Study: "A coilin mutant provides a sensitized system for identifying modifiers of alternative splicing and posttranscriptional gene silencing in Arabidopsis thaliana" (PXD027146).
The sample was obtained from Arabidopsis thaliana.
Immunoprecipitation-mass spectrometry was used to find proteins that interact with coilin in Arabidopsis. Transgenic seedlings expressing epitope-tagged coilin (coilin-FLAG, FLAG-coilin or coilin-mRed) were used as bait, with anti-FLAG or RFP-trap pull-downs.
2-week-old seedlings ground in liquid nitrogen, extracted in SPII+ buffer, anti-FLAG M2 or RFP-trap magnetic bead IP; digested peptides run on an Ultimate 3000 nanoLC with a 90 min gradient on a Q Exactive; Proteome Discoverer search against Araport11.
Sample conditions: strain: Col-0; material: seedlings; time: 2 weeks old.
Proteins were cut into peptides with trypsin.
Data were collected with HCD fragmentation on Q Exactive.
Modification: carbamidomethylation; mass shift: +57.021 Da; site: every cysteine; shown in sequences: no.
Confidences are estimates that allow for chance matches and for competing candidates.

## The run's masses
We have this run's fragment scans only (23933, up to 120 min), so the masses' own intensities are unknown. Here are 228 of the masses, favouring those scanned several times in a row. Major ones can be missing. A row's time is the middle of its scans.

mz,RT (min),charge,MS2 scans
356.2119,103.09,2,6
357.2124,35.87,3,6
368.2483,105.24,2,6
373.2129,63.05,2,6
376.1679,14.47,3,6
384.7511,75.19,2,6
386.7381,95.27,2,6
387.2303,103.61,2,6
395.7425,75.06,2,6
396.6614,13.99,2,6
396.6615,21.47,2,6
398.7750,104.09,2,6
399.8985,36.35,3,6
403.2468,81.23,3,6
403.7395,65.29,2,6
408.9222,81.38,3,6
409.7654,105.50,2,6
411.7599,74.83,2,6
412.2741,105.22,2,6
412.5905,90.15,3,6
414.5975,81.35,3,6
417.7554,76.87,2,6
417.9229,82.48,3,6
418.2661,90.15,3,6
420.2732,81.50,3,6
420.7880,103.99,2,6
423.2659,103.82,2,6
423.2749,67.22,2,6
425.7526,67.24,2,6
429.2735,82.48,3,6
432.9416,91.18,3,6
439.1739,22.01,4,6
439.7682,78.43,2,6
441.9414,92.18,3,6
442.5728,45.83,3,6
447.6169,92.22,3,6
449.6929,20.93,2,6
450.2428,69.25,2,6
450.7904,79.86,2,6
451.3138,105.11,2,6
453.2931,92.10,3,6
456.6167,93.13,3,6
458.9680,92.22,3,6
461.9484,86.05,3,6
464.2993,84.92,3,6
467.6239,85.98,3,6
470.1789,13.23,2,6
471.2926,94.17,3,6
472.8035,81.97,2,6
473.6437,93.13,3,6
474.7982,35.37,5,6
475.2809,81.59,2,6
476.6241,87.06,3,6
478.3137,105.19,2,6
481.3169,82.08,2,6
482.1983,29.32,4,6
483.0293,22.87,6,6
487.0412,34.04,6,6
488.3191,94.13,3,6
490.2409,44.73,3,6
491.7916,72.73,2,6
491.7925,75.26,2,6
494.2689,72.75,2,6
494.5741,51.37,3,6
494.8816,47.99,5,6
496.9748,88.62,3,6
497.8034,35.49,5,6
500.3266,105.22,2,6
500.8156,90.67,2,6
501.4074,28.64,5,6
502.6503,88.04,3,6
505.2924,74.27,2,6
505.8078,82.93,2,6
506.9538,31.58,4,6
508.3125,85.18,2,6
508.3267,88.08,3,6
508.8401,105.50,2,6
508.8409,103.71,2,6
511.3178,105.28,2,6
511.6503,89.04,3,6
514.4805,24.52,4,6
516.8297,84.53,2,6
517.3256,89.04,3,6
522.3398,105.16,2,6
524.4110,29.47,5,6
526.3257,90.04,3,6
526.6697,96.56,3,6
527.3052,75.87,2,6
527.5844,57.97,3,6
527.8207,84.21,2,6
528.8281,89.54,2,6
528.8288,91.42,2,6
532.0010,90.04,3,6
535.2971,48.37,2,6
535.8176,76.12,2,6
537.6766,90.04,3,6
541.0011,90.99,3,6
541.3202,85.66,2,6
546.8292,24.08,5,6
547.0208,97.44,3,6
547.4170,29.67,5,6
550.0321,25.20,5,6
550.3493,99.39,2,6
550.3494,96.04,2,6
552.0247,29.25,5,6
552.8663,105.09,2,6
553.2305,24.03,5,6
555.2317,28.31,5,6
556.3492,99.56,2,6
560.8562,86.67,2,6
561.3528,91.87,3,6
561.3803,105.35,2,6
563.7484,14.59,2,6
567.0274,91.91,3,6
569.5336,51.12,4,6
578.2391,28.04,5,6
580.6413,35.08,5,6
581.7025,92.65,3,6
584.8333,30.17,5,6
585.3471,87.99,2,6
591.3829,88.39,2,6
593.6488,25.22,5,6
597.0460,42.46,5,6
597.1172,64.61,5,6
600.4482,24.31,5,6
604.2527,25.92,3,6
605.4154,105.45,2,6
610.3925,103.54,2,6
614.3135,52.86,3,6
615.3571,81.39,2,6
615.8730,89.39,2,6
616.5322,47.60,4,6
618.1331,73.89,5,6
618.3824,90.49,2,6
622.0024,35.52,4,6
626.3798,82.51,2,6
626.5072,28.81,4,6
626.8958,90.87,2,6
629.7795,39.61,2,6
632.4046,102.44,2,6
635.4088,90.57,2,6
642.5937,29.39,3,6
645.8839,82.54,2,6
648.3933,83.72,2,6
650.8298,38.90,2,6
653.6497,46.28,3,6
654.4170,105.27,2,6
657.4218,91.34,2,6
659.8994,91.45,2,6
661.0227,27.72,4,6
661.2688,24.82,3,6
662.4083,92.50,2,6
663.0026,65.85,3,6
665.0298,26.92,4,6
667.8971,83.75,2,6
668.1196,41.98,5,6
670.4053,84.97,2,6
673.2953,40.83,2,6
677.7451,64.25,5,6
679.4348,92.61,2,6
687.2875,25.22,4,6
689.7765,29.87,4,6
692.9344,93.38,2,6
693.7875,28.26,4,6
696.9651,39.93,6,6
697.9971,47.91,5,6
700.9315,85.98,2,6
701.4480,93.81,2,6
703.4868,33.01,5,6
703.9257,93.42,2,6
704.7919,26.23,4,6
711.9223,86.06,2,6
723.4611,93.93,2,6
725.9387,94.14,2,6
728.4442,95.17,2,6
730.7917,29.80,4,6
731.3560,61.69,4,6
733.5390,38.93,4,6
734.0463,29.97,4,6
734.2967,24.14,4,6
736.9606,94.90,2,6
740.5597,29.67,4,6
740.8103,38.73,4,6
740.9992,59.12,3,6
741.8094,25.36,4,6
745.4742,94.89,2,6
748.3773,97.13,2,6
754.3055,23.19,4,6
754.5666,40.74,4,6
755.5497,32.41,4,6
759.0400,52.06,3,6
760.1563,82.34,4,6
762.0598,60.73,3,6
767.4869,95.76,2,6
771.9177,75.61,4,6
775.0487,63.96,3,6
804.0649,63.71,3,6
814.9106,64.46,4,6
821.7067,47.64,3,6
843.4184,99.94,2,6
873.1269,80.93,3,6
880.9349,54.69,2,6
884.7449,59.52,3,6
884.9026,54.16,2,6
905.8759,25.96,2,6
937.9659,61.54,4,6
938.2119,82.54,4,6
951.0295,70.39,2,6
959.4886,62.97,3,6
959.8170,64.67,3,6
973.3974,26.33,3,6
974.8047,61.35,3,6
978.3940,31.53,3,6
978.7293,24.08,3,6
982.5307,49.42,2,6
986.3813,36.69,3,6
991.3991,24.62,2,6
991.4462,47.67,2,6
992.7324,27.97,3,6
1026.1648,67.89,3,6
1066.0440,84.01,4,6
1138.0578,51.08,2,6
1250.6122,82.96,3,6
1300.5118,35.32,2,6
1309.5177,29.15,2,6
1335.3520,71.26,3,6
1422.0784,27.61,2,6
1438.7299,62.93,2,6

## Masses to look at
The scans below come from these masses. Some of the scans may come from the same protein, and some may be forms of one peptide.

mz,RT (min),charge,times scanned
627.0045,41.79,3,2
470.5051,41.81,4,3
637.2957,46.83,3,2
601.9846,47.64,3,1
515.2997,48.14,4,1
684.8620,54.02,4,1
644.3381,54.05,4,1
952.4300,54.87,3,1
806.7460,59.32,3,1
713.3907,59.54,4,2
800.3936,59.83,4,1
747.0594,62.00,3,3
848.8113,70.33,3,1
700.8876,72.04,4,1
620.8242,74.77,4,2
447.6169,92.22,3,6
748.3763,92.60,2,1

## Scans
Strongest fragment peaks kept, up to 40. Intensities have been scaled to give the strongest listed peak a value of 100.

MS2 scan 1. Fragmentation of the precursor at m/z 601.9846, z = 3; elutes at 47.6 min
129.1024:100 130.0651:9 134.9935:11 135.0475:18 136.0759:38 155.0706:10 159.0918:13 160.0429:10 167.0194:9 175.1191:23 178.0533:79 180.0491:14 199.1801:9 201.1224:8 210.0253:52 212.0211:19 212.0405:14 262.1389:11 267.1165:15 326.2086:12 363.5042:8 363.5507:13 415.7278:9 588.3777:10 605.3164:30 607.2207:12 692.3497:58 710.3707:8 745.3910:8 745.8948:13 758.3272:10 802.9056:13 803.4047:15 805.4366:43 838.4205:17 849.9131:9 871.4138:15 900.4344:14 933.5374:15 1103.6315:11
Best hit: KADAGEEGLKLSPWFR, probability 0.99
Labelled peaks:
m/z 159.0918: imm(W)
m/z 175.1191: y1
m/z 605.3164: y4
m/z 692.3497: y5
m/z 745.3910: y13++
m/z 745.8948: y13++ isotope
m/z 758.3272: b8
m/z 802.9056: y14++
m/z 803.4047: y14++ isotope
m/z 805.4366: y6
m/z 838.4205: y15++
m/z 871.4138: b9
m/z 933.5374: y7
m/z 1103.6315: y9

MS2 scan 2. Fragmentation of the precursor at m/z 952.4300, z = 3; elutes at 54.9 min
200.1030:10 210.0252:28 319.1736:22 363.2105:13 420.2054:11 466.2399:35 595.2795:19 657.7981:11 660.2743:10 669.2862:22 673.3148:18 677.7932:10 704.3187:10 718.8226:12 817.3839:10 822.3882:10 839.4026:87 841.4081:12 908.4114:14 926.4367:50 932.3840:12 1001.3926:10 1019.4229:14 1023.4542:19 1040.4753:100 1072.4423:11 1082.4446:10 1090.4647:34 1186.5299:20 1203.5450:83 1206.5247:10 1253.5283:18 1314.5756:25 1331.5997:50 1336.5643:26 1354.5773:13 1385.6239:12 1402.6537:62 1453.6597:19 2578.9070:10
Best hit: SKEDGGVGSDSAYTVAQYNSPFEFSGR, probability 0.99
Labelled peaks:
m/z 200.1030: internal-AQ
m/z 319.1736: y3
m/z 420.2054: y7++
m/z 466.2399: y4
m/z 595.2795: y5
m/z 657.7981: y11-NH3++
m/z 669.2862: b14-NH3++
m/z 673.3148: b7
m/z 677.7932: b14++
m/z 718.8226: b15-NH3++
m/z 822.3882: y7-NH3
m/z 839.4026: y7
m/z 908.4114: b18++
m/z 926.4367: y8
m/z 932.3840: b10
m/z 1019.4229: b11
m/z 1023.4542: y9-NH3
m/z 1040.4753: y9
m/z 1072.4423: b12-H2O
m/z 1090.4647: b12
m/z 1186.5299: y10-NH3
m/z 1203.5450: y10
m/z 1253.5283: b13
m/z 1314.5756: y11-NH3
m/z 1331.5997: y11
m/z 1336.5643: b14-H2O
m/z 1354.5773: b14
m/z 1385.6239: y12-NH3
m/z 1402.6537: y12
m/z 1453.6597: b15

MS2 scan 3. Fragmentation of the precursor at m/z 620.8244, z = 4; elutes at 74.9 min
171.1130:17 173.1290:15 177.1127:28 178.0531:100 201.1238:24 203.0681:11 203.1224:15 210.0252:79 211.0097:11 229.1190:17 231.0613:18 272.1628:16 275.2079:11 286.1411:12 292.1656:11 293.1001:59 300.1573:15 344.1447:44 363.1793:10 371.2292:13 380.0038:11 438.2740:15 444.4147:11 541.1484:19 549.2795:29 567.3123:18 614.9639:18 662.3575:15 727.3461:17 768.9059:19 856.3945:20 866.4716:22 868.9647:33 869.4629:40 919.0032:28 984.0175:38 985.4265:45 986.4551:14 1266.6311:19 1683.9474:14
Best hit: GIDDIMVSLAAKDGIDWLEYKK, probability 0.90
Labelled peaks:
m/z 171.1130: b2
m/z 272.1628: internal-SLA
m/z 275.2079: y2
m/z 286.1411: b3
m/z 344.1447: internal-IDD
m/z 371.2292: internal-VSLA
m/z 438.2740: y3
m/z 567.3123: y4
m/z 768.9059: y13++
m/z 866.4716: y6
m/z 868.9647: y15++
m/z 869.4629: y15++ isotope
m/z 984.0175: y17++
m/z 1266.6311: y10

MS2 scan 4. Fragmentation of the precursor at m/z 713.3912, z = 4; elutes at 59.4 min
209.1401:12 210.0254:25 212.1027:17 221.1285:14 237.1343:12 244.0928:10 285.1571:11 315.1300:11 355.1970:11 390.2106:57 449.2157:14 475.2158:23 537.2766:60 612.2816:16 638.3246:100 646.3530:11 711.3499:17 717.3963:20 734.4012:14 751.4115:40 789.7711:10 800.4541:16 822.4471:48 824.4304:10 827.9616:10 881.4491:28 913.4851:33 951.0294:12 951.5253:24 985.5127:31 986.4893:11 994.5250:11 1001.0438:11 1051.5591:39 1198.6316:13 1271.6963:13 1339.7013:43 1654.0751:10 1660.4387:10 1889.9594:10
Best hit: LGNEATISQKLEVKPGSLYALTFGASR, probability 0.90
Labelled peaks:
m/z 244.0928: internal-NE
m/z 285.1571: b3
m/z 315.1300: internal-NEA
m/z 355.1970: internal-PGSL
m/z 390.2106: y4
m/z 537.2766: y5
m/z 638.3246: y6
m/z 734.4012: y14++
m/z 751.4115: y7
m/z 822.4471: y8
m/z 985.5127: y9
m/z 1339.7013: y13

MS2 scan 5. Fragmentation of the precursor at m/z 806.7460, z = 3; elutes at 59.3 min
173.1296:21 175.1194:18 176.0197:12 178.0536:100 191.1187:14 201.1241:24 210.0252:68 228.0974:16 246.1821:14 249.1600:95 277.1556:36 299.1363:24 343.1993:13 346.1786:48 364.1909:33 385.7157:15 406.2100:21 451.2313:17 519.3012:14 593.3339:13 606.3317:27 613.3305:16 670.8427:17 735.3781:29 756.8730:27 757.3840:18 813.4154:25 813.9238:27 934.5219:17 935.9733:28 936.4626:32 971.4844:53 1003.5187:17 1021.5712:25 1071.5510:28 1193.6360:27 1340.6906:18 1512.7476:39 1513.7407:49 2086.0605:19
Best hit: LYSIASSAIGDFGDSKTVSLCVK, probability 0.99
Labelled peaks:
m/z 173.1296: internal-SI-CO
m/z 201.1241: internal-SI
m/z 246.1821: y2
m/z 249.1600: a2
m/z 277.1556: b2
m/z 346.1786: b3-H2O
m/z 364.1909: b3
m/z 406.2100: y3
m/z 519.3012: y4
m/z 606.3317: y5
m/z 670.8427: y12++
m/z 756.8730: y14++
m/z 813.4154: y15++
m/z 813.9238: y15++ isotope
m/z 934.5219: y8
m/z 935.9733: y18++
m/z 971.4844: y19++
m/z 1021.5712: y9
m/z 1071.5510: y21++
m/z 1193.6360: y11
m/z 1340.6906: y12
m/z 1512.7476: y14
m/z 1513.7407: y14 isotope

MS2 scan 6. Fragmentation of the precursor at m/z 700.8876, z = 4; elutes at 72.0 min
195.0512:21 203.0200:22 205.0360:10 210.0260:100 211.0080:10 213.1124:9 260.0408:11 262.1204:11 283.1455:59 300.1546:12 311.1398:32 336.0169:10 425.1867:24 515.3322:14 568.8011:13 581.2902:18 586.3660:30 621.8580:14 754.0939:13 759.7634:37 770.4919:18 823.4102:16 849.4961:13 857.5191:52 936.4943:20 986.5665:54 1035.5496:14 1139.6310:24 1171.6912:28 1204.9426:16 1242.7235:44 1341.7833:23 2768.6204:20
Best hit: YFNVPFGHAAIELVAGKESAIAQVIR, probability 0.90
Labelled peaks:
m/z 262.1204: internal-FN
m/z 283.1455: a2
m/z 311.1398: b2
m/z 425.1867: b3
m/z 515.3322: y4
m/z 586.3660: y5
m/z 621.8580: y12++
m/z 759.7634: y22+++
m/z 770.4919: y7
m/z 857.5191: y8
m/z 986.5665: y9
m/z 1171.6912: y11
m/z 1242.7235: y12
m/z 1341.7833: y13

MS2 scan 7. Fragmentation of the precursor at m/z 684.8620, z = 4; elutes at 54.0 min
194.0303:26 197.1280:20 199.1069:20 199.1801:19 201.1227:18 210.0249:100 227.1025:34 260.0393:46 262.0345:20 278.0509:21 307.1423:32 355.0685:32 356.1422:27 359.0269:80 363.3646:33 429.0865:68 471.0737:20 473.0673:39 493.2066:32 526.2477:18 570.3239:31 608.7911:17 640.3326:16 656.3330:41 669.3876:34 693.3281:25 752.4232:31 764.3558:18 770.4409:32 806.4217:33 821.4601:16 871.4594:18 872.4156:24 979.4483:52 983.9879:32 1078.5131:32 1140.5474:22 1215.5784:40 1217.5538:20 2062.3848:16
Best hit: SGKPVTVTPEEGILIHVSQASLGECK, probability 0.90
Labelled peaks:
m/z 307.1423: y2
m/z 356.1422: internal-PEE
m/z 493.2066: y4
m/z 526.2477: internal-PEEGI
m/z 570.3239: b6
m/z 656.3330: y18+++
m/z 669.3876: b7
m/z 693.3281: y6
m/z 752.4232: b8-H2O
m/z 764.3558: y7
m/z 770.4409: b8
m/z 806.4217: y15++
m/z 821.4601: b16-NH3++
m/z 979.4483: y9
m/z 983.9879: y18++
m/z 1078.5131: y10
m/z 1215.5784: y11

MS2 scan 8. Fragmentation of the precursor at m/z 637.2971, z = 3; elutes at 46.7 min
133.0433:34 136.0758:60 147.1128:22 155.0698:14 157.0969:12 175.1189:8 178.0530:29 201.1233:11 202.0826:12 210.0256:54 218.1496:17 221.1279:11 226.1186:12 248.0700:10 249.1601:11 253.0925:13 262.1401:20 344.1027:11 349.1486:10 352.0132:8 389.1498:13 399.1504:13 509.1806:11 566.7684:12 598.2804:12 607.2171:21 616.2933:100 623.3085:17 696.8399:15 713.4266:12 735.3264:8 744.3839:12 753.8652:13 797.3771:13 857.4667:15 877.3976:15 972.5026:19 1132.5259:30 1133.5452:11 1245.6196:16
Best hit: GVCSNFLCDLKPGDEAK, probability 0.99
Labelled peaks:
m/z 133.0433: imm(C(cam))
m/z 147.1128: y1
m/z 157.0969: b2
m/z 201.1233: y2-NH3
m/z 202.0826: internal-SN
m/z 218.1496: y2
m/z 248.0700: internal-CS
m/z 349.1486: internal-SNF
m/z 389.1498: internal-LCD
m/z 399.1504: internal-PGDE
m/z 509.1806: internal-CSNF
m/z 566.7684: y10++
m/z 598.2804: y6-H2O
m/z 616.2933: y6
m/z 623.3085: y11++
m/z 696.8399: y12++
m/z 744.3839: y7
m/z 753.8652: y13++
m/z 797.3771: y14++
m/z 857.4667: y8
m/z 877.3976: y15++
m/z 972.5026: y9
m/z 1132.5259: y10
m/z 1245.6196: y11

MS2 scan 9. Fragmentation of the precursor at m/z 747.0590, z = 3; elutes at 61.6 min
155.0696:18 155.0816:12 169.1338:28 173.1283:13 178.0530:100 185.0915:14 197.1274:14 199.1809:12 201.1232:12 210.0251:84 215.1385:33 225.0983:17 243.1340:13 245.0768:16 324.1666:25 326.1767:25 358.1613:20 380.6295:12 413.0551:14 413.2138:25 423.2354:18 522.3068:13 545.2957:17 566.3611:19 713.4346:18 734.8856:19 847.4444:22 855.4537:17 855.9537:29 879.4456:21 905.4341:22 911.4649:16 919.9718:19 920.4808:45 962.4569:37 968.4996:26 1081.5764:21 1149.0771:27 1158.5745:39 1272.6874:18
Best hit: KTDTVSLCGPVIDEIVVSHVA, probability 0.90
Labelled peaks:
m/z 324.1666: internal-VSH
m/z 326.1767: y3
m/z 358.1613: internal-IDE
m/z 413.2138: y4
m/z 423.2354: internal-VVSH
m/z 545.2957: b5
m/z 855.4537: b16-H2O++
m/z 855.9537: b16-H2O++ isotope
m/z 905.4341: b8
m/z 962.4569: b9
m/z 968.4996: y9
m/z 1081.5764: y10
m/z 1158.5745: b11

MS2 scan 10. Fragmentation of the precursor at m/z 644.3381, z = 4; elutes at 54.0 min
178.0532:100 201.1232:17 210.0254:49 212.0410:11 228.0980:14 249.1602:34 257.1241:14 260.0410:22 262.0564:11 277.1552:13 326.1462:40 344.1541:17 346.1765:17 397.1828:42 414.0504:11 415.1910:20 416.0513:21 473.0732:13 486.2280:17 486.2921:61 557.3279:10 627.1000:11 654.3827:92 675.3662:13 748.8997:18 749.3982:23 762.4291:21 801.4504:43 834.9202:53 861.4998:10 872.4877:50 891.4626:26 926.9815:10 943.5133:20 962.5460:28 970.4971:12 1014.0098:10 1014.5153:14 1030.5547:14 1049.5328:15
Compared with scan 5, the neutral mass is about 156.11 Da heavier. Recurring here: scan 5's b2. Shifted by that mass, divided by the ion's charge: that scan's y5 to 762.4291 (y6 here), y12++ to 748.8997 (y13++ here), y14++ to 834.9202 (y15++ here), y15++ to 891.4626 (y16++ here), y18++ to 1014.0098 (y19++ here).
Best hit: LYSIASSAIGDFGDSKTVSLCVKR, probability 0.99
Labelled peaks:
m/z 249.1602: a2
m/z 277.1552: b2
m/z 346.1765: b3-H2O
m/z 675.3662: y12++
m/z 748.8997: y13++
m/z 749.3982: y13++ isotope
m/z 762.4291: y6
m/z 834.9202: y15++
m/z 861.4998: y7
m/z 891.4626: y16++
m/z 926.9815: y17++
m/z 962.5460: y8
m/z 970.4971: y18++
m/z 1014.0098: y19++
m/z 1014.5153: y19++ isotope
m/z 1049.5328: y20++

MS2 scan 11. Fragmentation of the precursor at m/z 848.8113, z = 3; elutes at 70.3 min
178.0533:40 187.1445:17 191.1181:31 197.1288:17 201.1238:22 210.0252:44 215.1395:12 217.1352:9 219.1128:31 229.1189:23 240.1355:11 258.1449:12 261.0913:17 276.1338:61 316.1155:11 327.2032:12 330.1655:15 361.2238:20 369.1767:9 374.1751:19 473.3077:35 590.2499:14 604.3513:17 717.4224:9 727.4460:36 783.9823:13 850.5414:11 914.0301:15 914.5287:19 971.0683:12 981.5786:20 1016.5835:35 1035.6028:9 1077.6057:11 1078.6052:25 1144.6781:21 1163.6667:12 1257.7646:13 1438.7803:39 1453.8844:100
Best hit: FAGLSEIMEIPVLKGEIIMPTKK, probability 0.99
Labelled peaks:
m/z 191.1181: a2
m/z 197.1288: internal-PV
m/z 201.1238: internal-LS
m/z 219.1128: b2
m/z 240.1355: internal-GLS-H2O
m/z 258.1449: internal-GLS
m/z 261.0913: internal-ME
m/z 276.1338: b3
m/z 327.2032: internal-PTK
m/z 330.1655: internal-LSE
m/z 374.1751: internal-EIM
m/z 473.3077: y4
m/z 604.3513: y5
m/z 727.4460: y13++
m/z 783.9823: y14++
m/z 914.0301: y16++
m/z 914.5287: y16++ isotope
m/z 1016.5835: y9
m/z 1078.6052: y19++
m/z 1144.6781: y10
m/z 1163.6667: y21++
m/z 1257.7646: y11
m/z 1453.8844: y13

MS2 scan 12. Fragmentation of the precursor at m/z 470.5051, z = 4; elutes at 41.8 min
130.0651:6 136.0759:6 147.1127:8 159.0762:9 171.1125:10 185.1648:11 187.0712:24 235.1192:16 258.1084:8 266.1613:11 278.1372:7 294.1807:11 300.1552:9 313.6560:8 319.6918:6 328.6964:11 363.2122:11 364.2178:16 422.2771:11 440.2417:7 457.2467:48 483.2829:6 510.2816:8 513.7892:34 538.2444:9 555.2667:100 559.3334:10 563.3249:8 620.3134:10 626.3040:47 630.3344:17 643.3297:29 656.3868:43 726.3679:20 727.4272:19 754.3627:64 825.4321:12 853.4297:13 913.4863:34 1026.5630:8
Best hit: NNPGFIVRKVYDTVEK, probability 0.90
Labelled peaks:
m/z 136.0759: imm(Y)
m/z 147.1127: y1
m/z 513.7892: b9++
m/z 563.3249: b10++
m/z 626.3040: b6-NH3
m/z 643.3297: b6
m/z 754.3627: y6
m/z 853.4297: y7

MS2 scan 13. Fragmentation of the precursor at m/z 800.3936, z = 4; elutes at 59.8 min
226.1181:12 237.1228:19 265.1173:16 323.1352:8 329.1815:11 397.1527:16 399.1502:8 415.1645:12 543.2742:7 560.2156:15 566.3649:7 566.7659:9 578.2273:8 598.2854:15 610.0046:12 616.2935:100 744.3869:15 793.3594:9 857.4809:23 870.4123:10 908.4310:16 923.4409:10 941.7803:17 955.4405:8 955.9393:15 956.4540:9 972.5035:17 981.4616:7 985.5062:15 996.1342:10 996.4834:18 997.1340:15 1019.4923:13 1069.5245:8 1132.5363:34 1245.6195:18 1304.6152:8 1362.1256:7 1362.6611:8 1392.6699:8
Relative to scan 8, this peptide measures about 1288.68 Da heavier. Shared peaks include that scan's y6, y7, y8, y9, y10, y10++ and y11.
Best hit: LVYTNDGGEIVKGVCSNFLCDLKPGDEAK, probability 0.90
Labelled peaks:
m/z 237.1228: internal-YT-CO
m/z 265.1173: internal-YT
m/z 329.1815: y3-H2O
m/z 399.1502: internal-PGDE
m/z 566.7659: y10++
m/z 598.2854: y6-H2O
m/z 616.2935: y6
m/z 744.3869: y7
m/z 857.4809: y8
m/z 941.7803: y26+++
m/z 955.4405: y17++
m/z 955.9393: y17++ isotope
m/z 972.5035: y9
m/z 996.1342: y27+++
m/z 1019.4923: y18++
m/z 1132.5363: y10
m/z 1245.6195: y11
m/z 1304.6152: y24++
m/z 1392.6699: y12

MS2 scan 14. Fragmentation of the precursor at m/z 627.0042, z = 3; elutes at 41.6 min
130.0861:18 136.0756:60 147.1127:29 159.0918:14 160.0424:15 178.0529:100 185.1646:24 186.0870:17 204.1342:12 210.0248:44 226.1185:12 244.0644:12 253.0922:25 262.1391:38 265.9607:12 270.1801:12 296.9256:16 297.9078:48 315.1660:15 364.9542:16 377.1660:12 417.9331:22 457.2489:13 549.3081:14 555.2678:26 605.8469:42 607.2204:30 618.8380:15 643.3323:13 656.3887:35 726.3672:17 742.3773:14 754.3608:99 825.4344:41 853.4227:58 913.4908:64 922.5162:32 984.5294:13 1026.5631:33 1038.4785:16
Same neutral mass as scan 12, at another charge and at about the same time. The peaks in common include that scan's b6, y1, y6 and y7.
Best hit: NNPGFIVRKVYDTVEK, probability 0.90
Labelled peaks:
m/z 130.0861: y1-NH3
m/z 136.0756: imm(Y)
m/z 147.1127: y1
m/z 643.3323: b6
m/z 742.3773: b7
m/z 754.3608: y6
m/z 853.4227: y7

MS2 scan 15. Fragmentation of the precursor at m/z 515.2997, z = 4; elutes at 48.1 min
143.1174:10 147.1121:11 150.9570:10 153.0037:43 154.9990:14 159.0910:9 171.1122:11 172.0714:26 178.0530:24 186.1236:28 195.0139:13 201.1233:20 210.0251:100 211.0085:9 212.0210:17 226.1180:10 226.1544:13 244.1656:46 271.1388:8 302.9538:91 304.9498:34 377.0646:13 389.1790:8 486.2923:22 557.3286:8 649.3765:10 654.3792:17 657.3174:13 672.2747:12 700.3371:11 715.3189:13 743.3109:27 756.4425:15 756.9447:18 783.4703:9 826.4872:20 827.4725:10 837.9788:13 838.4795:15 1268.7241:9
Best hit: LGNVYTIGKGTKPWVSLPK, probability 0.90
Labelled peaks:
m/z 143.1174: a2
m/z 147.1121: y1
m/z 159.0910: imm(W)
m/z 171.1122: b2
m/z 226.1544: y2-H2O
m/z 244.1656: y2
m/z 649.3765: y12++
m/z 756.4425: y14++
m/z 756.9447: y14++ isotope
m/z 826.4872: y7
m/z 837.9788: y15++
m/z 838.4795: y15++ isotope

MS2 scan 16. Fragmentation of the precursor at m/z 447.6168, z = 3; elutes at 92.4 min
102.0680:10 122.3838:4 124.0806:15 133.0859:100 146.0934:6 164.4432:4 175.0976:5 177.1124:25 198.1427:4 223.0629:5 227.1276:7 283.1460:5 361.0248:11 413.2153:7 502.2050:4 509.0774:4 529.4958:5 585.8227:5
Best hit: unassigned

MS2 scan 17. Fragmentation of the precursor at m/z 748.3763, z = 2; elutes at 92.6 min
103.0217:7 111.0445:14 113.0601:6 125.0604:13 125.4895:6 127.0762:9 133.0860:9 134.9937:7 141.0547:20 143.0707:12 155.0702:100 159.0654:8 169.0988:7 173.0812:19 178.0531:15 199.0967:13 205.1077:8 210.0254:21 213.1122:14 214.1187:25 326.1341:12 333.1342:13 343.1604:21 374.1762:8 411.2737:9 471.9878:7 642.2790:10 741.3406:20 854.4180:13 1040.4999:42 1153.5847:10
Best hit: VNEIWLPFELDV with a sodium ion in place of a proton (+21.982 Da); the site is not settled, probability 0.40
Labelled peaks:
m/z 214.1187: b2
m/z 326.1341: b3-NH3
m/z 343.1604: b3
m/z 741.3406: y6
m/z 854.4180: y7
m/z 1040.4999: y8
m/z 1153.5847: y9

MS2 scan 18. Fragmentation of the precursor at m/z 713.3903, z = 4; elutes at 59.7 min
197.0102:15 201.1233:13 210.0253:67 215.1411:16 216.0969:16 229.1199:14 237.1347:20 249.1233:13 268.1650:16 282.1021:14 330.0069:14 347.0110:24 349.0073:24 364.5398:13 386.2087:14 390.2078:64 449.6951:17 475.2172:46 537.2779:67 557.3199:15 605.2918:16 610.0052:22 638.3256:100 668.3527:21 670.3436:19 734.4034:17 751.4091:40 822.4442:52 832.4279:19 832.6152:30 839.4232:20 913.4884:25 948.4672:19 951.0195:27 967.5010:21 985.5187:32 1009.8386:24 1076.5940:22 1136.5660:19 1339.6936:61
Same precursor as scan 4 and at about the same time. Shared peaks include that scan's y4, y5, y6, y7, y8, y9, y13 and y14++.
Best hit: LGNEATISQKLEVKPGSLYALTFGASR, probability 0.90
Labelled peaks:
m/z 201.1233: internal-IS
m/z 215.1411: internal-TI
m/z 216.0969: internal-SQ
m/z 229.1199: internal-EV
m/z 249.1233: internal-TF
m/z 390.2078: y4
m/z 537.2779: y5
m/z 638.3256: y6
m/z 670.3436: y13++
m/z 734.4034: y14++
m/z 751.4091: y7
m/z 822.4442: y8
m/z 967.5010: y9-H2O
m/z 985.5187: y9
m/z 1076.5940: y20++
m/z 1339.6936: y13

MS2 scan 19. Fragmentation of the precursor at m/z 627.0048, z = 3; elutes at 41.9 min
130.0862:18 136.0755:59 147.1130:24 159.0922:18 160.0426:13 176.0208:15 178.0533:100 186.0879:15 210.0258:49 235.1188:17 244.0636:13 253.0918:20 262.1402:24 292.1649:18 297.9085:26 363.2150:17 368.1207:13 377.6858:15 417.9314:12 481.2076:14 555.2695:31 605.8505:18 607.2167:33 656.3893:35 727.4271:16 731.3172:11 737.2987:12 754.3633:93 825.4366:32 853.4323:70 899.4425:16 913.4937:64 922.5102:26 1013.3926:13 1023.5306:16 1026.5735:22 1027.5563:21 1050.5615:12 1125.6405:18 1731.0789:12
The same neutral mass as scan 12, at another charge and at about the same time. The peaks in common include scan 12's y1, y6 and y7.
Best hit: NNPGFIVRKVYDTVEK, probability 0.60
Labelled peaks:
m/z 130.0862: y1-NH3
m/z 136.0755: imm(Y)
m/z 147.1130: y1
m/z 377.6858: y6++
m/z 754.3633: y6
m/z 853.4323: y7

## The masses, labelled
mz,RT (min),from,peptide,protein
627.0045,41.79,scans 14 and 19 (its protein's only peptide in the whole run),NNPGFIVRKVYDTVEK,AIPP3 (rests on one peptide)
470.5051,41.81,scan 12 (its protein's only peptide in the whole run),NNPGFIVRKVYDTVEK,AIPP3 (rests on one peptide)
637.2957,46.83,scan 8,GVCSNFLCDLKPGDEAK,LFNR1
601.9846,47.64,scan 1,KADAGEEGLKLSPWFR,IPP2
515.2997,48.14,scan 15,LGNVYTIGKGTKPWVSLPK,RPS4A (or a close relative)
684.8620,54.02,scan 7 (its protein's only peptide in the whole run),SGKPVTVTPEEGILIHVSQASLGECK,HDT1 (rests on one peptide)
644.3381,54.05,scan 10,LYSIASSAIGDFGDSKTVSLCVKR,LFNR1
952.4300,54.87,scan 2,SKEDGGVGSDSAYTVAQYNSPFEFSGR,hypothetical protein (A0A178W6J0)
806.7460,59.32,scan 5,LYSIASSAIGDFGDSKTVSLCVK,LFNR1
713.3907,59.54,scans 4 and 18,LGNEATISQKLEVKPGSLYALTFGASR,ATHA2-1
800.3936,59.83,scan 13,LVYTNDGGEIVKGVCSNFLCDLKPGDEAK,LFNR1
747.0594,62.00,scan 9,KTDTVSLCGPVIDEIVVSHVA,ATHA2-1
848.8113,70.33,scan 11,FAGLSEIMEIPVLKGEIIMPTKK,RPL31
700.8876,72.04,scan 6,YFNVPFGHAAIELVAGKESAIAQVIR,ATHA2-1
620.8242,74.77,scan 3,GIDDIMVSLAAKDGIDWLEYKK,LFNR1
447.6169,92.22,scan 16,"probably a PEG-type polymer or detergent, one of a series 44.026 Da apart in neutral mass",-
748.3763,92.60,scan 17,VNEIWLPFELDV + a sodium ion in place of a proton (+21.982 Da) (site open) (only a guess),"hypothetical protein (A0A178W6J0), if the peptide is right"

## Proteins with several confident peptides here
- Scans 3, 5, 8, 10 and 13: 5 peptides of Ferredoxin--NADP reductase, leaf isozyme 1, chloroplastic (LFNR1, Q9FKW6). These scans cover residues 140-192 and 326-347 of its 360 residues.
- Scans 4, 6, 9 and 18: 3 peptides of F17A17.37 protein (ATHA2-1, Q9SFB1). These scans cover residues 88-114, 246-271 and 345-365 of its 365 residues.